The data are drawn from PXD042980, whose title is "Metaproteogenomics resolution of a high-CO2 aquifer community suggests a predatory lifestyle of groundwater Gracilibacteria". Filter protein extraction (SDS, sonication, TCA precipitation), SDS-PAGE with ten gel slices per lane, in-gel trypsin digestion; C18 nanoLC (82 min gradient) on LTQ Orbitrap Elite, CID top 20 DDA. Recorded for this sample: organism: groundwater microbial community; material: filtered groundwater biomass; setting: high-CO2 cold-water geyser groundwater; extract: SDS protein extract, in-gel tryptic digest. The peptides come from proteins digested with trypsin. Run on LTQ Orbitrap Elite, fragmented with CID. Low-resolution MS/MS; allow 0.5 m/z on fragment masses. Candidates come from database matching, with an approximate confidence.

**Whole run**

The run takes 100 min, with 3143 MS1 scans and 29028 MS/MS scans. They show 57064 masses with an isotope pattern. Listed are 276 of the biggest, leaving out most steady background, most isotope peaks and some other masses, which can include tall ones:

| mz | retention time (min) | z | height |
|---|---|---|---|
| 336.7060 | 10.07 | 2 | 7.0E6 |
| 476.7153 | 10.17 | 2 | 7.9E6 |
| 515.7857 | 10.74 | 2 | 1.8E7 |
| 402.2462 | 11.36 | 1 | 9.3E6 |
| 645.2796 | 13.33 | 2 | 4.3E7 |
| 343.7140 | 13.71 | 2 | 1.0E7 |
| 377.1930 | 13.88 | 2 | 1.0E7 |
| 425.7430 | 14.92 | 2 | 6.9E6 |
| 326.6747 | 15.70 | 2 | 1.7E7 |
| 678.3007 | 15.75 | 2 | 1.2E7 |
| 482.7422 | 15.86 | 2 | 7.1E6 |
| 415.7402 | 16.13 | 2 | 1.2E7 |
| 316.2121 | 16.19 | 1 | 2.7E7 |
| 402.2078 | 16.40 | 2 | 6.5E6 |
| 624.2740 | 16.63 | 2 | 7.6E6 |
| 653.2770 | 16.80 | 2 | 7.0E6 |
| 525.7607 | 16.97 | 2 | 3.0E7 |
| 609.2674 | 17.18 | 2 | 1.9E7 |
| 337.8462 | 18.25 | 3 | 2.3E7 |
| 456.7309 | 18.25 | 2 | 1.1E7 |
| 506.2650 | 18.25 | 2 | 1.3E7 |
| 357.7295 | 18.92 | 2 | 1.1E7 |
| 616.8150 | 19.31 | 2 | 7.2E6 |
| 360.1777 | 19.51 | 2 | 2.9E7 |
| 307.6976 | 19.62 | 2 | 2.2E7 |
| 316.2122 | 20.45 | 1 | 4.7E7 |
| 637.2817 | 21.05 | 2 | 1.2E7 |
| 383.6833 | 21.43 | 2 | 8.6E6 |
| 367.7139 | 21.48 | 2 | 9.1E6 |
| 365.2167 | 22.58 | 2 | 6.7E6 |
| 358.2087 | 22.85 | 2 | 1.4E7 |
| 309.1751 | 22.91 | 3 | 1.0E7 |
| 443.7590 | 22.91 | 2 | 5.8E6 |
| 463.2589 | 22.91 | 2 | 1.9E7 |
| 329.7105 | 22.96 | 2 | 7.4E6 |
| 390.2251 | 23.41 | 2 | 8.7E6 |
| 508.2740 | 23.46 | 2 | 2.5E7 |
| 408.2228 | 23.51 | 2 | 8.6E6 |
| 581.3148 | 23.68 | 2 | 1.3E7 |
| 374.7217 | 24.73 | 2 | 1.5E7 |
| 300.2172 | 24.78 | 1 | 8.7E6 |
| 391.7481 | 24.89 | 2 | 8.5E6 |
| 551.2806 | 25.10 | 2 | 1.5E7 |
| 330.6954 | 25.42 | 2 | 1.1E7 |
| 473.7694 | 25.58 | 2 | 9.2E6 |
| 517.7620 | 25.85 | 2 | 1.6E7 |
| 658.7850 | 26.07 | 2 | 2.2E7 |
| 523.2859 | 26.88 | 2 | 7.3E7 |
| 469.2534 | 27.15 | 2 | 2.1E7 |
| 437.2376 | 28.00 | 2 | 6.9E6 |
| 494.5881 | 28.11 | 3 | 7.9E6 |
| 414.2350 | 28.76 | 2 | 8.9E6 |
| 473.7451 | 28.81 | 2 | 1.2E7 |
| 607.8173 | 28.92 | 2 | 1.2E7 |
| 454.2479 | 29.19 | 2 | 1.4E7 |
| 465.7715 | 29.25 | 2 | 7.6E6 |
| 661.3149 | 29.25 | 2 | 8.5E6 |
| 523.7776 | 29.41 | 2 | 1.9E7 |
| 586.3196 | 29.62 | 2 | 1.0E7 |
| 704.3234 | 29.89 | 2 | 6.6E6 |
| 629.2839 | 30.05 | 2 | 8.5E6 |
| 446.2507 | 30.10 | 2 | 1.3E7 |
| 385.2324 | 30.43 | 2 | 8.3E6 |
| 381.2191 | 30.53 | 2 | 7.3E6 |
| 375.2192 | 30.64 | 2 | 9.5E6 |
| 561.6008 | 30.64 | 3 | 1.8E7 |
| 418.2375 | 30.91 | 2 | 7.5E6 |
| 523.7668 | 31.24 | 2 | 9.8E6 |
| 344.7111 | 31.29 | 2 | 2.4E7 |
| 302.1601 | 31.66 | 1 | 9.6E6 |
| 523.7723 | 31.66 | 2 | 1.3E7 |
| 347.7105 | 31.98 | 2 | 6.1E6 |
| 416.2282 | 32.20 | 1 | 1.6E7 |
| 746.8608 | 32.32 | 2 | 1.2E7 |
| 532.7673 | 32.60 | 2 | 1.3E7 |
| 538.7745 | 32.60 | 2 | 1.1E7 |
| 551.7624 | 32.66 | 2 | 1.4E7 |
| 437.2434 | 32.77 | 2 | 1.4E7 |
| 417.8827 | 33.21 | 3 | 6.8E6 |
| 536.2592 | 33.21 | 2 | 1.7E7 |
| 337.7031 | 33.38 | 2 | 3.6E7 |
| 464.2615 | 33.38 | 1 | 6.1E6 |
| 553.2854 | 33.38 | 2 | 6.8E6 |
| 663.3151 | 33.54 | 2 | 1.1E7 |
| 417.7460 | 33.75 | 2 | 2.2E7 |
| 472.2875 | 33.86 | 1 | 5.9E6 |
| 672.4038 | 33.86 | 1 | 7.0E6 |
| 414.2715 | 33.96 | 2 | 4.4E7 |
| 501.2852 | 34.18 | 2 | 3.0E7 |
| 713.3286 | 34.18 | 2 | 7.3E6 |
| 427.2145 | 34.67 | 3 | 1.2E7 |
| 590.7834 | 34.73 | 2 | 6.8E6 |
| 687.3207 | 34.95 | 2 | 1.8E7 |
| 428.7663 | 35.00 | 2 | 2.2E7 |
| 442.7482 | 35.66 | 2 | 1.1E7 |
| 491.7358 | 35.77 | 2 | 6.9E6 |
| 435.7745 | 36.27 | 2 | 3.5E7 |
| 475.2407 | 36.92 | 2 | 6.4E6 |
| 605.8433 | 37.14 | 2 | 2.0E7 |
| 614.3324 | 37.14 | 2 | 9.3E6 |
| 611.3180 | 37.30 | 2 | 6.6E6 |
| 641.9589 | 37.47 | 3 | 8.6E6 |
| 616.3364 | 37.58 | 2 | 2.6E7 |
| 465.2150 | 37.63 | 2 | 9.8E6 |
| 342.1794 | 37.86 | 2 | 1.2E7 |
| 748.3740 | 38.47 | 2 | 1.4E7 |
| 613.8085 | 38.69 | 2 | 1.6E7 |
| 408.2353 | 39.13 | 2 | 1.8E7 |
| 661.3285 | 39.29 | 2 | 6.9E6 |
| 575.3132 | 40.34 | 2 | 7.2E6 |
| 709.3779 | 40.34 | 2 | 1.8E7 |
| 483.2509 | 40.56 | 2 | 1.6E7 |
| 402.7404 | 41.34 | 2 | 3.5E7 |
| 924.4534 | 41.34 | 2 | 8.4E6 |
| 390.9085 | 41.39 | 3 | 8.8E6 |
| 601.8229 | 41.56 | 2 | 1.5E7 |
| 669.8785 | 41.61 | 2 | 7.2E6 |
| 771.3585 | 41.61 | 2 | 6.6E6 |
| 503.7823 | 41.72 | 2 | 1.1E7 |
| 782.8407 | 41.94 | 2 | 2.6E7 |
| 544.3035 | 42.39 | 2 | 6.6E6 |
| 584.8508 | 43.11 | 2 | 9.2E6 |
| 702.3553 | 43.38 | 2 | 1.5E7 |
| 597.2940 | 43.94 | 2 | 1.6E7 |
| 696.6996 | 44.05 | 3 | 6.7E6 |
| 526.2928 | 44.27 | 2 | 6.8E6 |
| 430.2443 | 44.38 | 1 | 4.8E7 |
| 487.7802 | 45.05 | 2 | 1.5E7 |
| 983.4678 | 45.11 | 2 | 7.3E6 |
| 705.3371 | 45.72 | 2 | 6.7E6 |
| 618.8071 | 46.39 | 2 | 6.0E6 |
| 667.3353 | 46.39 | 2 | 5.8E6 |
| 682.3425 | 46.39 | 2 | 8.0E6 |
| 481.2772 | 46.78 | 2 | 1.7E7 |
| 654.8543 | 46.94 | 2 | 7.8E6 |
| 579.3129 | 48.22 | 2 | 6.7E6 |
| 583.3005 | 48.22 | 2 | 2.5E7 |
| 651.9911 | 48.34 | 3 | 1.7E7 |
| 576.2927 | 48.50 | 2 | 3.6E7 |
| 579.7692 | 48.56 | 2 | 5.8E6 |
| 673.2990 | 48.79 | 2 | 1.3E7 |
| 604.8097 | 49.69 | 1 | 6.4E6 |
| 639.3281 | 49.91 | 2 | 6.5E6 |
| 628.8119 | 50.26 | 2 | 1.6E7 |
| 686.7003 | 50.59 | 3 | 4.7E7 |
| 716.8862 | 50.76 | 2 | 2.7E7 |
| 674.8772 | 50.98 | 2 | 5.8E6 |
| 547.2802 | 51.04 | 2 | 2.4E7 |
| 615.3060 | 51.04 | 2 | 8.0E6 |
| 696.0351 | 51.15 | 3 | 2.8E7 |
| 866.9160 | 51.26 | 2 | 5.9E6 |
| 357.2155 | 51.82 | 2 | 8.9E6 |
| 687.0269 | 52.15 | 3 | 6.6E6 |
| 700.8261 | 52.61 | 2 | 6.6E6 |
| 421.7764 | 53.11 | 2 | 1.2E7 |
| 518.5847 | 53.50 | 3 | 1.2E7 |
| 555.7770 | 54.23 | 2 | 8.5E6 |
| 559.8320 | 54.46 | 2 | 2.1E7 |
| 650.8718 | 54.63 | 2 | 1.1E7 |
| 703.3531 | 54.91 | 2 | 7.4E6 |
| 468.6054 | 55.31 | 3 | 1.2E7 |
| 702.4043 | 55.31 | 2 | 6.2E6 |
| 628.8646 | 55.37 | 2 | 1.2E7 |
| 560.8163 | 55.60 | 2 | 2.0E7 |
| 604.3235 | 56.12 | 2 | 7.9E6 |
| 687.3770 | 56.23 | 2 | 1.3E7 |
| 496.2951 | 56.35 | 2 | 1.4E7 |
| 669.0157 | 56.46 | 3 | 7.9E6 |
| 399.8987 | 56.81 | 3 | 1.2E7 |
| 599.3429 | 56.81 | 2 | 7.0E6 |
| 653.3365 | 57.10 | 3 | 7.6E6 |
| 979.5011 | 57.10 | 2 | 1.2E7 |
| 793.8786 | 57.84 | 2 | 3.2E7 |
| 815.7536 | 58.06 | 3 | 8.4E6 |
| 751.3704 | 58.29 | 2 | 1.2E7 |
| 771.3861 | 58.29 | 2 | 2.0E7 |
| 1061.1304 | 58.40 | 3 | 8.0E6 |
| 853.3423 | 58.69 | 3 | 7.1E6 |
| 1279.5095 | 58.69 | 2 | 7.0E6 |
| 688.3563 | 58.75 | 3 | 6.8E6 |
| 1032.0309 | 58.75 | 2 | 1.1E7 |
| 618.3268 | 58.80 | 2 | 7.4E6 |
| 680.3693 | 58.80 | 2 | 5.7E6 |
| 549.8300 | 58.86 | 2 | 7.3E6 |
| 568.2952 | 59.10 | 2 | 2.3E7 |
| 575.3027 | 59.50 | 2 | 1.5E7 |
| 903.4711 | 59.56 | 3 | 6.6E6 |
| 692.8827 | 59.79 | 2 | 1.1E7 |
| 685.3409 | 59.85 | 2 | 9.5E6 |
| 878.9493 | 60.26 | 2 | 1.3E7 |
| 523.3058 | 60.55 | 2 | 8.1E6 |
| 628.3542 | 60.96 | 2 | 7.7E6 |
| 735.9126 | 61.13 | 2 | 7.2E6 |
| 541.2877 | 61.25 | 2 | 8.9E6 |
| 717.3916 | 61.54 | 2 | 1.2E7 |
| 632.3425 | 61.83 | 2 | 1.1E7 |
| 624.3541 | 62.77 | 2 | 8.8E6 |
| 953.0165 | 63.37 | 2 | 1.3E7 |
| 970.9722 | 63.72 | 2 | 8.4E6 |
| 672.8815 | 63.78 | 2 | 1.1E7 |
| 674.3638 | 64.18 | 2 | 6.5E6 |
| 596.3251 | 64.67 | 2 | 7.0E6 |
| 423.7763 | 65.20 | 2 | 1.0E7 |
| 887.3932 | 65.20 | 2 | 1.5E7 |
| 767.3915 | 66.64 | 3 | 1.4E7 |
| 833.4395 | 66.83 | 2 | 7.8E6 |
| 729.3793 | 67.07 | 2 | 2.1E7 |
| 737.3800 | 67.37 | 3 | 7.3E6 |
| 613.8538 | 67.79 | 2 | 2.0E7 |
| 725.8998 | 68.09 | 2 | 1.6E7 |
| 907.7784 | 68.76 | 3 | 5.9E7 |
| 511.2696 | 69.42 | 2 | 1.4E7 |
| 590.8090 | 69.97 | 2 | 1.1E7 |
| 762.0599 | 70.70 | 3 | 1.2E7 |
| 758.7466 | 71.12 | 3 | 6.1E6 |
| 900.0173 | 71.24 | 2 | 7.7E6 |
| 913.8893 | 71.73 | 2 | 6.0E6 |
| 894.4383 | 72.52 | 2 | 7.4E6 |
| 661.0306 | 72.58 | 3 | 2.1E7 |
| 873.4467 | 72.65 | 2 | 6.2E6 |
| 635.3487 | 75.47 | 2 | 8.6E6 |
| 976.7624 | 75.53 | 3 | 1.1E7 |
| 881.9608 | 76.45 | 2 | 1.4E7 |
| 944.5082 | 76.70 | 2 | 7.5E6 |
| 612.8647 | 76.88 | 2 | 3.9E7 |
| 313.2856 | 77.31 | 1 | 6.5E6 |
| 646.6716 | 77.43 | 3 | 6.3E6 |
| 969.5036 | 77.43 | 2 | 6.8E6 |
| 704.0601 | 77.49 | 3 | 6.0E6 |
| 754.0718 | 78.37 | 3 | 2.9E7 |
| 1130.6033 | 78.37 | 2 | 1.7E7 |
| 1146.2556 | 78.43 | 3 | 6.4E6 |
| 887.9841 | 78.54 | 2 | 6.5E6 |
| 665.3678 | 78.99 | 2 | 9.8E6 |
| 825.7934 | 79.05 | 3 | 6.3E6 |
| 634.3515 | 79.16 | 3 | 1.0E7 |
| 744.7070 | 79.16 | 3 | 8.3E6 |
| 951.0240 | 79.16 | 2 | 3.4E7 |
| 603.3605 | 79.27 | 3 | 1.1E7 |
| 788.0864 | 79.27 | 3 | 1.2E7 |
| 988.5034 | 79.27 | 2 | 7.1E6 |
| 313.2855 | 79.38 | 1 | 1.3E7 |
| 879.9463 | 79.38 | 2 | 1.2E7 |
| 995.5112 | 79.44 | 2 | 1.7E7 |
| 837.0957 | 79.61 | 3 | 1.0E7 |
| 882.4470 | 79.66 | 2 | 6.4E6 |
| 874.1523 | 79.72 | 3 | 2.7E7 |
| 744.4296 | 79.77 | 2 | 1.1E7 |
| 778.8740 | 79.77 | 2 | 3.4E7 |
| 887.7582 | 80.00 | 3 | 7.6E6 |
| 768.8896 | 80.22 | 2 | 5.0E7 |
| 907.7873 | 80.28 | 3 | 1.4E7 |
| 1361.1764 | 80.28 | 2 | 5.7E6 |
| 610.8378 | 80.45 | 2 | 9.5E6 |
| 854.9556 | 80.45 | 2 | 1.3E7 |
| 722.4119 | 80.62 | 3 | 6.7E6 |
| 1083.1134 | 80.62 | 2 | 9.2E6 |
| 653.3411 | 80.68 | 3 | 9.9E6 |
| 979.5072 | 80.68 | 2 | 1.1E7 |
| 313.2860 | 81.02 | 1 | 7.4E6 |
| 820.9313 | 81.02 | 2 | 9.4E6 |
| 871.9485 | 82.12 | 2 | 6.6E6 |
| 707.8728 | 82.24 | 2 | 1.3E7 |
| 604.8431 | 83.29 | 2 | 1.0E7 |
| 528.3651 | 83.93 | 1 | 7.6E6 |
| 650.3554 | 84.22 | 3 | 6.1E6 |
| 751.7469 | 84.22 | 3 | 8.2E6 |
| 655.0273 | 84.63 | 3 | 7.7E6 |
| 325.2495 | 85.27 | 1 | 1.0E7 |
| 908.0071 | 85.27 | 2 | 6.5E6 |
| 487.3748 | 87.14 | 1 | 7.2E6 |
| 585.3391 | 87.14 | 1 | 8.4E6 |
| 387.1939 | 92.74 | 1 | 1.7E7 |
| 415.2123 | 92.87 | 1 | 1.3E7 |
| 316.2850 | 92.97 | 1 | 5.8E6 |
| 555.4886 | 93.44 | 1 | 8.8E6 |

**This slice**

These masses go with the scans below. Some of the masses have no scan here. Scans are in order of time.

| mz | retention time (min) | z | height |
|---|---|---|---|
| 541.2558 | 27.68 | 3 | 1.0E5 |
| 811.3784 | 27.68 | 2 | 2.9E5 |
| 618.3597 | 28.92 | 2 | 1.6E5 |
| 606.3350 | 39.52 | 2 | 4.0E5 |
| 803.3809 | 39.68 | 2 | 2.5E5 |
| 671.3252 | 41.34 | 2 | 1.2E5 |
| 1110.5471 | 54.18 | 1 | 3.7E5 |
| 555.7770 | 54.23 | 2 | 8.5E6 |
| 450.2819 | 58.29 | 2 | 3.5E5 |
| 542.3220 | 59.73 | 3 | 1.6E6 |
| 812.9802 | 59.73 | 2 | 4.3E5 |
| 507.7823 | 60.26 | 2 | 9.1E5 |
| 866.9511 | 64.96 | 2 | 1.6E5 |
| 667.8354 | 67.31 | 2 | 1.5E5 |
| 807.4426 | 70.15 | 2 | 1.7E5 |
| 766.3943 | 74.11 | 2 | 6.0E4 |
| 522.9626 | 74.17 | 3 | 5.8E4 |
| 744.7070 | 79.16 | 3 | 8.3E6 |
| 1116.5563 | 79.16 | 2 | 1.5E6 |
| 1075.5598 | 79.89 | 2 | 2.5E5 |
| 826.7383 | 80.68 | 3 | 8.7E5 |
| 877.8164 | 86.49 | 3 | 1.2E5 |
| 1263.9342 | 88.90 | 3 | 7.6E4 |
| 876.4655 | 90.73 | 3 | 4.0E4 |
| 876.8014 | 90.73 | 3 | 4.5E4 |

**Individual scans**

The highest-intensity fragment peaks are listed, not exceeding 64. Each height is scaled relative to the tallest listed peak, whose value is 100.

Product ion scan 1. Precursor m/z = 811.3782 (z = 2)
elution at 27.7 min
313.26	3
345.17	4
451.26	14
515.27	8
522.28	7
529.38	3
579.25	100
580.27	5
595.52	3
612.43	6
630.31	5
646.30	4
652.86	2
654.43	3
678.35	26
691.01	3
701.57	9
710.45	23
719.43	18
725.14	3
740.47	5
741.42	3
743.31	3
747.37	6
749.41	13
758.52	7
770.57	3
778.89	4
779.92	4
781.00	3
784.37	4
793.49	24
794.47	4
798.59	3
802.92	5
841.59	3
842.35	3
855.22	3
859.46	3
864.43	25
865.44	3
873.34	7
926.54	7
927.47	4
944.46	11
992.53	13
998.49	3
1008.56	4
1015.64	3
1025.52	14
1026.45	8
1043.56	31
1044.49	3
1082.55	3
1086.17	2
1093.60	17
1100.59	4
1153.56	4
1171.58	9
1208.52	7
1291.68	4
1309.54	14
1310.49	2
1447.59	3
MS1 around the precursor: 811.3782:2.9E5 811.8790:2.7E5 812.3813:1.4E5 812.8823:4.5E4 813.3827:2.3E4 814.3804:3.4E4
Sequence: AIQTDTQDAVGAM[+15.9949]ER (firm, 99%)
Fragment assignments:
313.26  b3
451.26  y3
522.28  y4
529.38  b5
579.25  y5
580.27  y5 iso1
612.43  b6-H2O
630.31  b6
678.35  y6
710.45  y13-H2O 2+
719.43  y13 2+
740.47  b7-H2O
749.41  y7
758.52  b7
864.43  y8
865.44  y8 iso1
873.34  b8
926.54  b9-H2O
944.46  b9
992.53  y9
1015.64  a10
1025.52  b10-H2O
1026.45  b10-H2O iso1
1043.56  b10
1044.49  b10 iso1
1082.55  b11-H2O
1093.60  y10
1100.59  b11
1153.56  b12-H2O
1171.58  b12
1208.52  y11
1291.68  y12-H2O
1309.54  y12
1310.49  y12 iso1
1447.59  b14

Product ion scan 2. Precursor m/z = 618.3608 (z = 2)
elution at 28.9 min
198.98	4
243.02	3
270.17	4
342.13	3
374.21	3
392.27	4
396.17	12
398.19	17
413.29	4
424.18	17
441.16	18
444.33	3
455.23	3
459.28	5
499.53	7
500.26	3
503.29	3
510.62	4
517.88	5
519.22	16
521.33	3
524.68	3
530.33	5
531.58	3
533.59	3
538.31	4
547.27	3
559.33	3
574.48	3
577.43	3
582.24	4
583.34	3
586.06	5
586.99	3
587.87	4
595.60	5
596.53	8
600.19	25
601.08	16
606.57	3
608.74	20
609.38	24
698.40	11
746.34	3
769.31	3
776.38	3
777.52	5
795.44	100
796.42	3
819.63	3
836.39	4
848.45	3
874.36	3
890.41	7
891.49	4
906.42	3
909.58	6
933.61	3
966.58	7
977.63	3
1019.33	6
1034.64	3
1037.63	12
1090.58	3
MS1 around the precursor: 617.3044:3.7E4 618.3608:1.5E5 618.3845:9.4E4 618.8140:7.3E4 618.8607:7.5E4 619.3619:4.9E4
Sequence: VVAGNPPAAAQIK (firm, 99%)
Fragment assignments:
270.17  b3
398.19  y8 2+
413.29  a5
424.18  b5-NH3
441.16  b5
459.28  y4
519.22  y11 2+
521.33  b6-NH3
530.33  y5
538.31  b6
609.38  precursor-H2O 2+
698.40  y7
795.44  y8
796.42  y8 iso1
848.45  b10
909.58  y9
966.58  y10
1037.63  y11

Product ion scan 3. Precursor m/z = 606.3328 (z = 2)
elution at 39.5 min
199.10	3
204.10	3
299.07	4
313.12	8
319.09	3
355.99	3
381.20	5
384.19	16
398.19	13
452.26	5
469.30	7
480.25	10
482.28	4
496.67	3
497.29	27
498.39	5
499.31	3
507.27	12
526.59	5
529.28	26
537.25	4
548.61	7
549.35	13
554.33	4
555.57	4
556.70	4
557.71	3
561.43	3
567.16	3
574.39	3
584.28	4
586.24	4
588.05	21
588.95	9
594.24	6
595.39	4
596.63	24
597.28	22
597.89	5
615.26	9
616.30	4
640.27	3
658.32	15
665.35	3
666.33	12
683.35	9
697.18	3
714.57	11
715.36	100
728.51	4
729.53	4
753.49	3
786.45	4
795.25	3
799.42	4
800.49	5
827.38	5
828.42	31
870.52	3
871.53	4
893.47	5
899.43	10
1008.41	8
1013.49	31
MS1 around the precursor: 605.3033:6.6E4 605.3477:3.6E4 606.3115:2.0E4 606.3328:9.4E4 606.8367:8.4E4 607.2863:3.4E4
Sequence: VVNALGEPIDGK (firm, 99%)
Fragment assignments:
199.10  b2
204.10  y2
313.12  b3
319.09  y3
384.19  b4
469.30  a5
480.25  b5-NH3
497.29  b5
498.39  b5 iso1
507.27  y10 2+
529.28  y5
537.25  b6-NH3
554.33  b6
597.28  precursor-H2O 2+
640.27  y6-H2O
658.32  y6
665.35  b7-H2O
666.33  b7-NH3
683.35  b7
715.36  y7
828.42  y8
893.47  b9
899.43  y9
1013.49  y10

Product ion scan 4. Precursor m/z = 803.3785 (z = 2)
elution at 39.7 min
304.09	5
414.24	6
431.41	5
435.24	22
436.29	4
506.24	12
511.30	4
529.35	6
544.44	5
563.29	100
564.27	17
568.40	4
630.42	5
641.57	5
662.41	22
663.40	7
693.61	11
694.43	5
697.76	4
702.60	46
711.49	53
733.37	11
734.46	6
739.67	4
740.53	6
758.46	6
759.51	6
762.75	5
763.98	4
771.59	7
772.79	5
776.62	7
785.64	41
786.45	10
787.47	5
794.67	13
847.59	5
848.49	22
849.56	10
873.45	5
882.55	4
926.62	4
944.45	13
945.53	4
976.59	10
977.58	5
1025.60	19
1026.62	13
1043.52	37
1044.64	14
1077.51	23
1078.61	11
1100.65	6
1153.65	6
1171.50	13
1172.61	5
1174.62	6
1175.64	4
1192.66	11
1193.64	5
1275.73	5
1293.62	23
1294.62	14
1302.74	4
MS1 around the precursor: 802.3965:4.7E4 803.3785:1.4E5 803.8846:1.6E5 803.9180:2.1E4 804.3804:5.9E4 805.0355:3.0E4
Against scan 1, the neutral mass is about 16.00 Da lighter. The peaks in common include that scan's b5, b6, b7, b8, b9, b10, b11 and b12. Shifted by that mass: scan 1's y3 to 435.24, y4 to 506.24, y5 to 563.29, y6 to 662.41, y7 to 733.37.
Sequence: AIQTDTQDAVGAMER (firm, 99%)
Fragment assignments:
304.09  y2
414.24  b4
435.24  y3
436.29  y3 iso1
506.24  y4
511.30  b5-H2O
529.35  b5
563.29  y5
564.27  y5 iso1
630.42  b6
662.41  y6
663.40  y6 iso1
702.60  y13-H2O 2+
711.49  y13 2+
733.37  y7
734.46  y7 iso1
758.46  b7
794.67  precursor-H2O 2+
848.49  y8
849.56  y8 iso1
873.45  b8
944.45  b9
945.53  b9 iso1
976.59  y9
977.58  y9 iso1
1025.60  b10-H2O
1026.62  b10-H2O iso1
1043.52  b10
1044.64  b10 iso1
1077.51  y10
1078.61  y10 iso1
1100.65  b11
1153.65  b12-H2O
1171.50  b12
1172.61  b12 iso1
1174.62  y11-H2O
1175.64  y11-H2O iso1
1192.66  y11
1193.64  y11 iso1
1293.62  y12
1294.62  y12 iso1
1302.74  b13

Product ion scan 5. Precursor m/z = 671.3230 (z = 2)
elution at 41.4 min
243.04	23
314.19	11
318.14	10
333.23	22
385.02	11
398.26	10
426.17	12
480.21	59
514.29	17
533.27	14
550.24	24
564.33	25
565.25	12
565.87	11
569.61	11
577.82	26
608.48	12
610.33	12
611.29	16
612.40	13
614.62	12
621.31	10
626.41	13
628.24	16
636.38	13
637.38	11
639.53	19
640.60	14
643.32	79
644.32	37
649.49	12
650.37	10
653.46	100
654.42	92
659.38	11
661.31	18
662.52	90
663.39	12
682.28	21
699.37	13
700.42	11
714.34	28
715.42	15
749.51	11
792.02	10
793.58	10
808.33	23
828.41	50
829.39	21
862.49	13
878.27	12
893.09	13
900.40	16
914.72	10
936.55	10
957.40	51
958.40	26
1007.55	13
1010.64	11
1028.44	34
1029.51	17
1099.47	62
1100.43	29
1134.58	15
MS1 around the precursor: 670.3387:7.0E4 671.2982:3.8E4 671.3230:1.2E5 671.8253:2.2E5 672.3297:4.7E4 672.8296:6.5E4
Sequence: LEAAENAYFTGR (firm, 99%)
Fragment assignments:
243.04  b2
314.19  b3
333.23  y3
480.21  y4
514.29  b5
550.24  y10 2+
610.33  b6-H2O
611.29  b6-NH3
628.24  b6
643.32  y5
644.32  y5 iso1
662.52  precursor-H2O 2+
682.28  b7-NH3
699.37  b7
714.34  y6
715.42  y6 iso1
828.41  y7
829.39  y7 iso1
862.49  b8
957.40  y8
958.40  y8 iso1
1028.44  y9
1029.51  y9 iso1
1099.47  y10
1100.43  y10 iso1

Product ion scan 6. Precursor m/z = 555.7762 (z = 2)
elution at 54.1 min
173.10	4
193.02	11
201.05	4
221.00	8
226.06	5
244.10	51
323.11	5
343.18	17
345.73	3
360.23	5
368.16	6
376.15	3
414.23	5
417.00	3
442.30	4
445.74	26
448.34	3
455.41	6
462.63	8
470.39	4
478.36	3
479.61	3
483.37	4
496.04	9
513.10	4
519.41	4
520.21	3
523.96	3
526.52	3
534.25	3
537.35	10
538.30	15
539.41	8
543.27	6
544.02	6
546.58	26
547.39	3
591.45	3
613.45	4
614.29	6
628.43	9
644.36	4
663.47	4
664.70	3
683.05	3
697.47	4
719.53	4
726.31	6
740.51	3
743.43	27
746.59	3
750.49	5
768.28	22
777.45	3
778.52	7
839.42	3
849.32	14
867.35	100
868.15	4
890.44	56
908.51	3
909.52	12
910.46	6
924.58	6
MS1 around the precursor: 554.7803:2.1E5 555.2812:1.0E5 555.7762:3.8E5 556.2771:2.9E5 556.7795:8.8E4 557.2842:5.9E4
Sequence: GYFDDVAVPK (firm, 99%)
Fragment assignments:
193.02  a2
221.00  b2
244.10  y2
343.18  y3
368.16  b3
414.23  y4
445.74  y8 2+
546.58  precursor-H2O 2+
628.43  y6
726.31  y7-NH3
743.43  y7
768.28  b7
849.32  b8-H2O
867.35  b8
890.44  y8

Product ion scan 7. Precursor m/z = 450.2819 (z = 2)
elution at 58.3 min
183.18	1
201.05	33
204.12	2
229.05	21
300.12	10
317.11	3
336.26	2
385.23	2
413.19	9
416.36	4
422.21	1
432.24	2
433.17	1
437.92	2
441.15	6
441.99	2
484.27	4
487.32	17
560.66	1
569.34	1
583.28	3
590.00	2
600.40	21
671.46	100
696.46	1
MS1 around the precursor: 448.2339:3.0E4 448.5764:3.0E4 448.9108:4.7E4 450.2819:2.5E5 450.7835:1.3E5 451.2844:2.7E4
Sequence: DIALAVIGK (firm, 99%)
Fragment assignments:
201.05  a2
204.12  y2
229.05  b2
300.12  b3
317.11  y3
413.19  b4
416.36  y4
441.15  precursor-H2O 2+
484.27  b5
487.32  y5
600.40  y6
671.46  y7
696.46  b7

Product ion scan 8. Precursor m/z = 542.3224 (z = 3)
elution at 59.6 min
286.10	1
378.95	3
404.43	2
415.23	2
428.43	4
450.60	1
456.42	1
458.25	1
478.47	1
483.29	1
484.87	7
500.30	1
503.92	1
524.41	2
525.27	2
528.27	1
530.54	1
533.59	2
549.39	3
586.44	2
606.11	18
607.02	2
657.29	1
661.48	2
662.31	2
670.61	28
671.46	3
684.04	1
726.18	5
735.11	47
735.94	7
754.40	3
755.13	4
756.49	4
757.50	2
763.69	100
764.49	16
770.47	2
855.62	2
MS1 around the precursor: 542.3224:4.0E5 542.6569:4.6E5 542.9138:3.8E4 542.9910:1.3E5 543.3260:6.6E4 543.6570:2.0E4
Sequence: VGEEIEIVGLKPTLK (firm, 99%)
Fragment assignments:
378.95  y7 2+
404.43  y11 3+
415.23  b4
428.43  y8 2+
484.87  y9 2+
549.39  y10 2+
606.11  y11 2+
670.61  y12 2+
735.11  y13 2+
756.49  y7
757.50  y7 iso1
763.69  y14 2+
770.47  b7

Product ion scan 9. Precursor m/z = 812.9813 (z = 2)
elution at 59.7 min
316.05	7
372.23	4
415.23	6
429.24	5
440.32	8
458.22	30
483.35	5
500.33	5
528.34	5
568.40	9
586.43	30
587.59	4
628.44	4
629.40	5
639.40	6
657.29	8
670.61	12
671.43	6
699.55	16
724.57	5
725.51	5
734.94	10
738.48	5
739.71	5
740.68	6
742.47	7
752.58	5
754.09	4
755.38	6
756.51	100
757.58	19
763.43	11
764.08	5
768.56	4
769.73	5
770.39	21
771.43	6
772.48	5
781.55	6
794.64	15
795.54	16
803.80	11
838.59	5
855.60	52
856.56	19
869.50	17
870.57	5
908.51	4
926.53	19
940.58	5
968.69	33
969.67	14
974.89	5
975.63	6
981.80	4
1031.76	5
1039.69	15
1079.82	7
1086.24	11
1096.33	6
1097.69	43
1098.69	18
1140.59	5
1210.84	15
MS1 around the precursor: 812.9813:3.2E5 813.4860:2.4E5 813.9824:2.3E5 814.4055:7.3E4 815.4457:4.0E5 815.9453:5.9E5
Same neutral mass as scan 8, in a different charge state and at about the same time. Shared peaks include that scan's b4, b7, y7, y12 2+, y13 2+ and y14 2+.
Sequence: VGEEIEIVGLKPTLK (firm, 99%)
Fragment assignments:
415.23  b4
440.32  y4-H2O
458.22  y4
500.33  a5
528.34  b5
568.40  y5-H2O
586.43  y5
587.59  y5 iso1
629.40  a6
639.40  b6-H2O
657.29  b6
670.61  y12 2+
699.55  y6
734.94  y13 2+
738.48  y7-H2O
742.47  a7
756.51  y7
757.58  y7 iso1
763.43  y14 2+
770.39  b7
771.43  b7 iso1
803.80  precursor-H2O 2+
838.59  y8-NH3
855.60  y8
856.56  y8 iso1
869.50  b8
870.57  b8 iso1
908.51  b9-H2O
926.53  b9
968.69  y9
969.67  y9 iso1
1039.69  b10
1097.69  y10
1098.69  y10 iso1
1210.84  y11

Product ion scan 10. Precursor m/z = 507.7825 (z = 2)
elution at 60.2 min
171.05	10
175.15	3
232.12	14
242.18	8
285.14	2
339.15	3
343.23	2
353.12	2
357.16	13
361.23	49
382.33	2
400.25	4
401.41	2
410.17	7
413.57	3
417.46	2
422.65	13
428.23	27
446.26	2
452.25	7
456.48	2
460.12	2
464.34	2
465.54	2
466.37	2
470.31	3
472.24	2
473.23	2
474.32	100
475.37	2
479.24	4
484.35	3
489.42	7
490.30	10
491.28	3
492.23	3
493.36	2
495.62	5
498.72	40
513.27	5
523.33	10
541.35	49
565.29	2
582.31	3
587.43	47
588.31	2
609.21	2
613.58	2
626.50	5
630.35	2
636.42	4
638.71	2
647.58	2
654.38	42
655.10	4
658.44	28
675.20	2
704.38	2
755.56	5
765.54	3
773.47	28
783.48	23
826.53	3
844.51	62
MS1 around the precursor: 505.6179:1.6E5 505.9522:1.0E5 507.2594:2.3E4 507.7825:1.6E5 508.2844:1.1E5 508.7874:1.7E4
Sequence: GIADAIIEGR (firm, 99%)
Fragment assignments:
171.05  b2
175.15  y1
232.12  y2
242.18  b3
339.15  b4-H2O
343.23  y3-H2O
357.16  b4
361.23  y3
400.25  a5
410.17  b5-H2O
422.65  y8 2+
428.23  b5
474.32  y4
475.37  y4 iso1
498.72  precursor-H2O 2+
523.33  b6-H2O
541.35  b6
587.43  y5
588.31  y5 iso1
636.42  b7-H2O
654.38  b7
658.44  y6
765.54  b8-H2O
773.47  y7
783.48  b8
826.53  y8-H2O
844.51  y8

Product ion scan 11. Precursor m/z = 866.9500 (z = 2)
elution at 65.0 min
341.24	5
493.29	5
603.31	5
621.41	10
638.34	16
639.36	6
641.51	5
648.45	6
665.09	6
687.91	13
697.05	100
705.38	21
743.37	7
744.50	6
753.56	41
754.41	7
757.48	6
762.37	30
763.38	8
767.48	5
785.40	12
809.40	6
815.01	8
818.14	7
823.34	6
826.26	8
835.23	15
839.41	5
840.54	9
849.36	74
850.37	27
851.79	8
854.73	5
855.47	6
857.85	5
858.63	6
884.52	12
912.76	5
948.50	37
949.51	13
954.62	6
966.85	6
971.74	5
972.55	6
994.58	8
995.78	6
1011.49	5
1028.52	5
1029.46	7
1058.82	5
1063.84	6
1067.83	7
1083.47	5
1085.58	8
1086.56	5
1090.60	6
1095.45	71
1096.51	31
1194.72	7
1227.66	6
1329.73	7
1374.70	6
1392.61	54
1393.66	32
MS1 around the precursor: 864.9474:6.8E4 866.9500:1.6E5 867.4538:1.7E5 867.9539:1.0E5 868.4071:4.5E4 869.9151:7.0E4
Sequence: LNIPTVFVSGGPM[+15.9949]EAGK (firm, 99%)
Fragment assignments:
341.24  b3
621.41  b6-NH3
638.34  b6
639.36  b6 iso1
687.91  y14-H2O 2+
697.05  y14 2+
705.38  y7
753.56  y15 2+
757.48  a7
762.37  y8
763.38  y8 iso1
767.48  b7-H2O
785.40  b7
849.36  y9
850.37  y9 iso1
884.52  b8
948.50  y10
949.51  y10 iso1
1011.49  b10-NH3
1028.52  b10
1085.58  b11
1086.56  b11 iso1
1095.45  y11
1096.51  y11 iso1
1329.73  b13
1374.70  y14-H2O
1392.61  y14
1393.66  y14 iso1

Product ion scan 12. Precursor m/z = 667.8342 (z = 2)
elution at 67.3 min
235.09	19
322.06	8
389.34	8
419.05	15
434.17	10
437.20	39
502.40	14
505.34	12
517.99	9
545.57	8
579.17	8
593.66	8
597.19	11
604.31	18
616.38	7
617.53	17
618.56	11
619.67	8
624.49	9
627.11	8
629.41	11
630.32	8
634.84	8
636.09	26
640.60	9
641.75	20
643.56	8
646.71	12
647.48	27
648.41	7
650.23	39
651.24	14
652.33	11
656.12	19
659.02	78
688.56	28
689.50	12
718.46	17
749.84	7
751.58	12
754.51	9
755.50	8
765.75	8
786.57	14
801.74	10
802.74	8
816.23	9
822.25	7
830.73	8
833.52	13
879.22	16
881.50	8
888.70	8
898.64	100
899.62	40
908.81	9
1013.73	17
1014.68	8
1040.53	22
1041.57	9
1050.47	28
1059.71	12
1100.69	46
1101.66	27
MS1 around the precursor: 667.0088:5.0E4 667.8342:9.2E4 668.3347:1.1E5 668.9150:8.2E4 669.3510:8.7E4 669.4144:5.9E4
Sequence: SM[+15.9949]SDPIADLLTR (firm, 99%)
Fragment assignments:
235.09  b2
389.34  y3
437.20  b4
502.40  y4
617.53  y5
624.49  y11 2+
629.41  b6-H2O
647.48  b6
648.41  b6 iso1
659.02  precursor-H2O 2+
688.56  y6
689.50  y6 iso1
718.46  b7
801.74  y7
833.52  b8
881.50  y8-NH3
898.64  y8
899.62  y8 iso1
1013.73  y9
1014.68  y9 iso1
1059.71  b10
1100.69  y10
1101.66  y10 iso1

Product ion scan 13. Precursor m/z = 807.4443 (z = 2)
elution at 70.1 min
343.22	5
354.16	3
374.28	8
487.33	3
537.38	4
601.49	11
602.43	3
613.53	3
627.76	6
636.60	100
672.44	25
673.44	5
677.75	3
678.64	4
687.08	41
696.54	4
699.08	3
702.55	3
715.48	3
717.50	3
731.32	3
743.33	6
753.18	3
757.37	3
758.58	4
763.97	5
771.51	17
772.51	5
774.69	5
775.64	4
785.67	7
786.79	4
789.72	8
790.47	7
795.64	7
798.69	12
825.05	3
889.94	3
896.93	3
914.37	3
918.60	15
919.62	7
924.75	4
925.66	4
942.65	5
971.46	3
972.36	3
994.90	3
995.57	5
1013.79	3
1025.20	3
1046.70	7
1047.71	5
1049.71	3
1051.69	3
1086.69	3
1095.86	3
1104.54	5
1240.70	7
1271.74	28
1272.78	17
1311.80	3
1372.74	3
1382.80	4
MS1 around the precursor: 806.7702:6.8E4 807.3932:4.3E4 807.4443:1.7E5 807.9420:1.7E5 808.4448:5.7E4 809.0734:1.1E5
Sequence: AGLTPQQFVANIAAGR (firm, 99%)
Fragment assignments:
343.22  b4
374.28  y4
487.33  y5
601.49  y6
602.43  y6 iso1
636.60  y12 2+
672.44  y7
673.44  y7 iso1
687.08  y13 2+
696.54  b7
771.51  y8
772.51  y8 iso1
798.69  precursor-H2O 2+
918.60  y9
919.62  y9 iso1
942.65  b9
995.57  b10-H2O
1046.70  y10
1047.71  y10 iso1
1240.70  b12
1271.74  y12
1272.78  y12 iso1
1311.80  b13
1372.74  y13
1382.80  b14

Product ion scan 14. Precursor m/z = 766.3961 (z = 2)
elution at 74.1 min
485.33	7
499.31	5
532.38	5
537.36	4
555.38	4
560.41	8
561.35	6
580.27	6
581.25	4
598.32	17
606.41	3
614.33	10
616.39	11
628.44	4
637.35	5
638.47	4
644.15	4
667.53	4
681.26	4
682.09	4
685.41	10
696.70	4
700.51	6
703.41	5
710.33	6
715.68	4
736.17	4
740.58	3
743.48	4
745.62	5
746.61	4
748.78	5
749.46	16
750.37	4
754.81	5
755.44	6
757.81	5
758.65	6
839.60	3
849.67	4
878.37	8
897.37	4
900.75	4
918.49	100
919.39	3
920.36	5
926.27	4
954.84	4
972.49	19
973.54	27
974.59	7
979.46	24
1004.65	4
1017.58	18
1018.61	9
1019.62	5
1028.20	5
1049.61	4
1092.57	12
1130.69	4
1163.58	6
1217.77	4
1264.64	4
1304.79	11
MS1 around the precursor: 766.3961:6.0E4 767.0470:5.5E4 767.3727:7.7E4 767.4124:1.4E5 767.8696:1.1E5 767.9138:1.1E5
Sequence: unassigned

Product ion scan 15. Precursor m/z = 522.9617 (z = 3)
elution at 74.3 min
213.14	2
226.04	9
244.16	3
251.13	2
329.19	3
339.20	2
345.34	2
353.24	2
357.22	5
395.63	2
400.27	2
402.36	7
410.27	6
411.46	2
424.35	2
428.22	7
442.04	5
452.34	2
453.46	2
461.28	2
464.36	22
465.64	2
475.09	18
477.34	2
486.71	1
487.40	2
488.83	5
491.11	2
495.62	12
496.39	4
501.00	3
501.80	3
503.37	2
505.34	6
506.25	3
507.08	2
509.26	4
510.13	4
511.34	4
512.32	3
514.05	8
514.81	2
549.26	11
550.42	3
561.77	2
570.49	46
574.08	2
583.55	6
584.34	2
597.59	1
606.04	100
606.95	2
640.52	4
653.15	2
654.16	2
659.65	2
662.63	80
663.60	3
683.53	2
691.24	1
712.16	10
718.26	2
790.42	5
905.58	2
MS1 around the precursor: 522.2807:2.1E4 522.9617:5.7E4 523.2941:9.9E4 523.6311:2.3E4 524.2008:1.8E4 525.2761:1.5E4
Sequence: GSVLAVIHQLM[+15.9949]GGLR (good, 90%)
Fragment assignments:
226.04  b3-H2O
244.16  b3
329.19  a4
357.22  b4
402.36  y4
410.27  b5-H2O
411.46  b5-H2O iso1
428.22  b5
453.46  b9 2+
464.36  y8 2+
475.09  y13 3+
549.26  y5
550.42  y5 iso1
570.49  y10 2+
583.55  b11 2+
606.04  y11 2+
662.63  y12 2+
712.16  y13 2+
790.42  y7
905.58  b9

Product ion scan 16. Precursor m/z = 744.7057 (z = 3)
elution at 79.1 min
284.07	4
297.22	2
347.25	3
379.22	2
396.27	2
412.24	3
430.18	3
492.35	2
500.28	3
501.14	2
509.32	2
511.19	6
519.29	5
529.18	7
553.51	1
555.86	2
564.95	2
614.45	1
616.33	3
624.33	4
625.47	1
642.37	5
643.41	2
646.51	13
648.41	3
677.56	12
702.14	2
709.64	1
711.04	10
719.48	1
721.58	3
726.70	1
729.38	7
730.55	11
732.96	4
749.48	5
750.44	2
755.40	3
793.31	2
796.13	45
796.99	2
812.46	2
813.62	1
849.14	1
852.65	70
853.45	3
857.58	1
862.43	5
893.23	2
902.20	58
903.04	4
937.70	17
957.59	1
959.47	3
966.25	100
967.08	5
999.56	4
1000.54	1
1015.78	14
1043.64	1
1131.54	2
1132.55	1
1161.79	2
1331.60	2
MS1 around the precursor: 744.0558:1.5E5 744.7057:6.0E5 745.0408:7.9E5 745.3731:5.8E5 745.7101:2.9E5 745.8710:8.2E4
Sequence: DSVGAVILGEYEHITEGDTVK (firm, 99%)
Fragment assignments:
284.07  b3-H2O
347.25  y3
412.24  b5-H2O
430.18  b5
500.28  y9 2+
511.19  b6-H2O
519.29  y5
529.18  b6
555.86  y10-H2O 2+
564.95  y10 2+
624.33  b7-H2O
625.47  b7-H2O iso1
642.37  b7
643.41  b7 iso1
646.51  y11 2+
648.41  y6
677.56  y19 3+ or b13-NH3 2+
711.04  y12 2+
730.55  y13-H2O 2+
749.48  y7
750.44  y7 iso1
755.40  b8
796.13  y14 2+
812.46  b9
813.62  b9 iso1
852.65  y15 2+
862.43  y8
902.20  y16 2+
937.70  y17 2+
966.25  y18 2+
999.56  y9
1000.54  y9 iso1
1015.78  y19 2+

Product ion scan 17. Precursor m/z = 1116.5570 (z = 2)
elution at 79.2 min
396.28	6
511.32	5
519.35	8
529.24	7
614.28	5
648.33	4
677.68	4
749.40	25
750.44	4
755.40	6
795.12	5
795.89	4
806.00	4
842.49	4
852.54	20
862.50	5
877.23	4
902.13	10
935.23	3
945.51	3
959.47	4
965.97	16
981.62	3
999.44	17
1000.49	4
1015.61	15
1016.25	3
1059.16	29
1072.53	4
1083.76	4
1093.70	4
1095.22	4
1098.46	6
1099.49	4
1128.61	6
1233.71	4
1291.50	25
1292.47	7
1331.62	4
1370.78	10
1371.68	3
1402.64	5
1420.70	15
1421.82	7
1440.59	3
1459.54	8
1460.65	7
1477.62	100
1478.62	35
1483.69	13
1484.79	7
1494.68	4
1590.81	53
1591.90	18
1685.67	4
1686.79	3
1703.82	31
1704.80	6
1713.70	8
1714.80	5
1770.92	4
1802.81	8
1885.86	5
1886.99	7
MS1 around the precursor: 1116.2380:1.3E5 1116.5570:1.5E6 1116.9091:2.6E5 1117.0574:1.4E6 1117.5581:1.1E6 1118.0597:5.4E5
The same neutral mass as scan 16, at another charge and at about the same time. Shared peaks include scan 16's y6, y7, y8, y9, y15 2+, y16 2+, y18 2+ and y19 2+.
Sequence: DSVGAVILGEYEHITEGDTVK (firm, 99%)
Fragment assignments:
511.32  b6-H2O
519.35  y5
529.24  b6
614.28  a7
648.33  y6
749.40  y7
750.44  y7 iso1
755.40  b8
852.54  y15 2+
862.50  y8
902.13  y16 2+
965.97  y18 2+
999.44  y9
1000.49  y9 iso1
1015.61  y19 2+
1059.16  y20 2+
1128.61  y10
1233.71  b12
1291.50  y11
1292.47  y11 iso1
1370.78  b13
1371.68  b13 iso1
1402.64  y12-H2O
1420.70  y12
1421.82  y12 iso1
1459.54  y13-H2O
1477.62  y13
1478.62  y13 iso1
1483.69  b14
1484.79  b14 iso1
1590.81  y14
1591.90  y14 iso1
1703.82  y15
1704.80  y15 iso1
1713.70  b16
1714.80  b16 iso1
1770.92  b17
1802.81  y16
1885.86  b18
1886.99  b18 iso1

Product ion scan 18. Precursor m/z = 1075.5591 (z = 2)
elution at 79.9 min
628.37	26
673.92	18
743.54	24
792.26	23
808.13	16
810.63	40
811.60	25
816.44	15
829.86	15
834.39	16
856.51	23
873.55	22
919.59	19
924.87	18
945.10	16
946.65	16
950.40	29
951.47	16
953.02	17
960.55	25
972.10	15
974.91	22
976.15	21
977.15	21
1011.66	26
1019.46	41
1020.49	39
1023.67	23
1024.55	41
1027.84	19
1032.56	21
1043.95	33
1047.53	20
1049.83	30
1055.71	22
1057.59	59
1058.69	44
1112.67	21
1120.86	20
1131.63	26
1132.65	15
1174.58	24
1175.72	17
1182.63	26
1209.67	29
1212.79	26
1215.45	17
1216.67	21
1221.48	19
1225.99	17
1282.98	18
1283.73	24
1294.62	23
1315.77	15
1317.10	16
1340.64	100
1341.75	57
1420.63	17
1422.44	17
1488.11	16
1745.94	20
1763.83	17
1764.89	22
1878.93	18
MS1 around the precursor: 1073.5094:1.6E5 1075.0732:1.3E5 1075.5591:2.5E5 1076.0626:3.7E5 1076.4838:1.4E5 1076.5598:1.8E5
Sequence: GLLLADQVGTYYLDLQDPR (firm, 99%)
Fragment assignments:
628.37  y5
743.54  y6
810.63  b8
811.60  b8 iso1
856.51  y7
1019.46  y8
1131.63  b11
1132.65  b11 iso1
1182.63  y9
1283.73  y10
1294.62  b12
1340.64  y11
1341.75  y11 iso1
1745.94  b16-H2O
1763.83  b16
1764.89  b16 iso1
1878.93  b17

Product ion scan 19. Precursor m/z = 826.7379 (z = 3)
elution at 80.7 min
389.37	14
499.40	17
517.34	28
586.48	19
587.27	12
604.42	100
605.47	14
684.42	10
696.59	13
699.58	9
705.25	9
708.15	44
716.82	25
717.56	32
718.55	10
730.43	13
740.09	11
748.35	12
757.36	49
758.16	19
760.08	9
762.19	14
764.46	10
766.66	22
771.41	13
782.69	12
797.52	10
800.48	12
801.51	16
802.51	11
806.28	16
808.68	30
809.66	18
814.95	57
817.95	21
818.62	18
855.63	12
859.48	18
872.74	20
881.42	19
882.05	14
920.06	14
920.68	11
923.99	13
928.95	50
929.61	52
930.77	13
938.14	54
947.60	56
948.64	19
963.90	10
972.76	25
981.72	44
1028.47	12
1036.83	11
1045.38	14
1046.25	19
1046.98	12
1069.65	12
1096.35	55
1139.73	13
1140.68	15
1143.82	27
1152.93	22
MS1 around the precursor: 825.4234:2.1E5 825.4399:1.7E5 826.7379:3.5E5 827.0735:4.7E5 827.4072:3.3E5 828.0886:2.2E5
Sequence: DNQEDKEPLFDTVDTLTQTLR (firm, 99%)
Fragment assignments:
389.37  y3
517.34  y4
708.15  y18 3+ or b12-H2O 2+
716.82  b12 2+
730.43  b6
757.36  b13-H2O 2+
762.19  y13 2+
766.66  b13 2+
814.95  b14-H2O 2+
859.48  b7
947.60  y8
948.64  y8 iso1
981.72  b17 2+
1069.65  b9
1096.35  b19 2+

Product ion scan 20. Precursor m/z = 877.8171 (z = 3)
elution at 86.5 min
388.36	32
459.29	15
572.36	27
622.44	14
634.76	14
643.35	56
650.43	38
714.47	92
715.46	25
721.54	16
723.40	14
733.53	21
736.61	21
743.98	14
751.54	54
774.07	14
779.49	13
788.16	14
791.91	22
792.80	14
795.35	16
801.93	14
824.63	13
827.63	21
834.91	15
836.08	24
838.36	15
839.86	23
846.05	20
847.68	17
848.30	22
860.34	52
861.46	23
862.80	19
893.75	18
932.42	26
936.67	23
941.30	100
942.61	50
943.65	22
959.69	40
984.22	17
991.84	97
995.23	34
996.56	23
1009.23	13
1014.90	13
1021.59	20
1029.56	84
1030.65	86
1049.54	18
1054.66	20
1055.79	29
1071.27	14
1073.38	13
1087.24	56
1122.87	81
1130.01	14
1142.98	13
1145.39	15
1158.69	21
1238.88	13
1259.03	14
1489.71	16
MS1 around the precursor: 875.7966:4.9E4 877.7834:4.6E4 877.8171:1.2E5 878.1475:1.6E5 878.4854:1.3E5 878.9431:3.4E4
Sequence: LFFLETPSNPLTEISDIAAIAAVAK (firm, 99%)
Fragment assignments:
388.36  y4
459.29  y5
572.36  y6
643.35  y7
650.43  b5
714.47  y8
715.46  y8 iso1
723.40  a6
736.61  b13-H2O 2+
751.54  b6
791.91  y16 2+
801.93  b14 2+
827.63  y9
848.30  b7
941.30  y19 2+
942.61  y10
943.65  y10 iso1
959.69  b17 2+
991.84  y20 2+
995.23  b18 2+
1021.59  b19-H2O 2+ or a9
1029.56  y11
1030.65  b19 2+
1049.54  b9
1087.24  b20 2+
1122.87  b21 2+
1489.71  b13

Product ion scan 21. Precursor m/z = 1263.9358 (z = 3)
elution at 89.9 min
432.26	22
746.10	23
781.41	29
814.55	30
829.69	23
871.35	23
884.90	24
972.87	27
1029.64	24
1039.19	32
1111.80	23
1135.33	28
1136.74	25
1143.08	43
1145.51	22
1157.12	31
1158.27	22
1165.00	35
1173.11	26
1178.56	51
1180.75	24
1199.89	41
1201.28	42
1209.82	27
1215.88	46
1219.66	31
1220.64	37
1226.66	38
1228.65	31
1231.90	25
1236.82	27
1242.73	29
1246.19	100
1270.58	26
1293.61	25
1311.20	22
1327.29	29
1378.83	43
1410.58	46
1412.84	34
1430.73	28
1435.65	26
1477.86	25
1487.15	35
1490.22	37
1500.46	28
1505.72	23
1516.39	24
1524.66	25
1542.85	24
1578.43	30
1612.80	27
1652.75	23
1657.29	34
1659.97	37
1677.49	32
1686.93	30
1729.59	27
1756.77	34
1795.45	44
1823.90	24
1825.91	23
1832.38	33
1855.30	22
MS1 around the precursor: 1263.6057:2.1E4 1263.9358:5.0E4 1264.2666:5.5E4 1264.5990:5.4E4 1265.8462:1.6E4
Sequence: unassigned

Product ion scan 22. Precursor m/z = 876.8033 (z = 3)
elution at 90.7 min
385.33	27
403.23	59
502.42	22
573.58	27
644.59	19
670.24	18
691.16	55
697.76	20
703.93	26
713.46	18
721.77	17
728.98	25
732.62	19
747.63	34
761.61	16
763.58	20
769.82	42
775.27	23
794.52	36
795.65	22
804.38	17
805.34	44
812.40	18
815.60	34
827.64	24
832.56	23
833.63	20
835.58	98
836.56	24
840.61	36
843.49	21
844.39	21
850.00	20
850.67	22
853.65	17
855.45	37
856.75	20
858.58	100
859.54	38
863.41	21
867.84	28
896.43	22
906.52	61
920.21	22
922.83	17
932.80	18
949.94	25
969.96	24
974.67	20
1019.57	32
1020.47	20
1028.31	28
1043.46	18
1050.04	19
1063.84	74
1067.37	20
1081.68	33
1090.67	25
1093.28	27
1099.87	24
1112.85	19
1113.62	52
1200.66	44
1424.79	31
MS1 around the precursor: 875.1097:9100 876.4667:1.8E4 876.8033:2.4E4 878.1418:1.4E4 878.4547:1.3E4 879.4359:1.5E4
Sequence: VDPISDIEVILTELALADM[+15.9949]AVVER picked at isotope +1 (good, 90%)
Fragment assignments:
385.33  y3-H2O
403.23  y3
502.42  y4
703.93  b13-H2O 2+
769.82  b14 2+
805.34  b15 2+
835.58  y7
836.56  y7 iso1
906.52  y8
1019.57  y9
1020.47  y9 iso1
1028.31  b19 2+
1063.84  b20 2+
1081.68  b10
1090.67  y10
1093.28  y20-H2O 2+
1424.79  b13

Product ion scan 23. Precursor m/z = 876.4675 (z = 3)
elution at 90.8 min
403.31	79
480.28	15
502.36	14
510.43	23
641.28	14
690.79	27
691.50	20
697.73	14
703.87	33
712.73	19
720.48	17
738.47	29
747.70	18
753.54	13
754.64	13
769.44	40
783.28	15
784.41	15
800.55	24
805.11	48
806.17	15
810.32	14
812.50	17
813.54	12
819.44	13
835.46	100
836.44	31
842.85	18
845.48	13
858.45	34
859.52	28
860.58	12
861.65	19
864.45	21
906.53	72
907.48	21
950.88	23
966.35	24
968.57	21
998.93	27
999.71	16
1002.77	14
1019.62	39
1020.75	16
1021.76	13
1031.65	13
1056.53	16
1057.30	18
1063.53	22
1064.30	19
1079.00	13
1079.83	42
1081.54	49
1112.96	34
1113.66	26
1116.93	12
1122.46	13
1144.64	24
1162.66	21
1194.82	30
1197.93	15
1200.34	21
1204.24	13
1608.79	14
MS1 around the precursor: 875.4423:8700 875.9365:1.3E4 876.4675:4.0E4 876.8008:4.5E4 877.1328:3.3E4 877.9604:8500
Sequence: VDPISDIEVILTELALADM[+15.9949]AVVER (good, 90%)
Fragment assignments:
403.31  y3
502.36  y4
510.43  y9 2+
703.87  b13-H2O 2+
720.48  y6
769.44  b14 2+
805.11  b15 2+
835.46  y7
836.44  y7 iso1
861.65  b16 2+
906.53  y8
907.48  y8 iso1
968.57  b9
1019.62  y9
1020.75  y9 iso1
1081.54  b10
1112.96  b21 2+
1162.66  b22 2+
1194.82  b11

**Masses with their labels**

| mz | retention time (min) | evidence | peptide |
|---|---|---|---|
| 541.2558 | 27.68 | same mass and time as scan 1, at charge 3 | AIQTDTQDAVGAM[+15.9949]ER |
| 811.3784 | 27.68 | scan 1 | AIQTDTQDAVGAM[+15.9949]ER |
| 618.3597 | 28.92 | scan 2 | VVAGNPPAAAQIK |
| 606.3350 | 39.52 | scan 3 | VVNALGEPIDGK |
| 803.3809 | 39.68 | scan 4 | AIQTDTQDAVGAMER |
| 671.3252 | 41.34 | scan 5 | LEAAENAYFTGR |
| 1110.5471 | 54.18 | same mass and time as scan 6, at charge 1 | GYFDDVAVPK |
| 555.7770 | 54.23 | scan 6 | GYFDDVAVPK |
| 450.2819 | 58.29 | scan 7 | DIALAVIGK |
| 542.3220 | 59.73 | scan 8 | VGEEIEIVGLKPTLK |
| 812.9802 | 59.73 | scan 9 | VGEEIEIVGLKPTLK |
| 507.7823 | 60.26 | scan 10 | GIADAIIEGR |
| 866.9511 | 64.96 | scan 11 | LNIPTVFVSGGPM[+15.9949]EAGK |
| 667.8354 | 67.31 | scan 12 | SM[+15.9949]SDPIADLLTR |
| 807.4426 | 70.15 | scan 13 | AGLTPQQFVANIAAGR |
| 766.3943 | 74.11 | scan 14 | unlabelled |
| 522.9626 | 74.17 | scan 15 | GSVLAVIHQLM[+15.9949]GGLR |
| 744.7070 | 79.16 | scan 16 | DSVGAVILGEYEHITEGDTVK |
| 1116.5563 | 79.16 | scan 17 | DSVGAVILGEYEHITEGDTVK |
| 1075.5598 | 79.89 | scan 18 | GLLLADQVGTYYLDLQDPR |
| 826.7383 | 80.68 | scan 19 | DNQEDKEPLFDTVDTLTQTLR |
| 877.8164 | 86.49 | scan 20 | LFFLETPSNPLTEISDIAAIAAVAK |
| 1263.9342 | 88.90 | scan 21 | unlabelled |
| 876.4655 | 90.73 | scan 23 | VDPISDIEVILTELALADM[+15.9949]AVVER |
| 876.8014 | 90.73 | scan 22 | VDPISDIEVILTELALADM[+15.9949]AVVER picked at isotope +1 |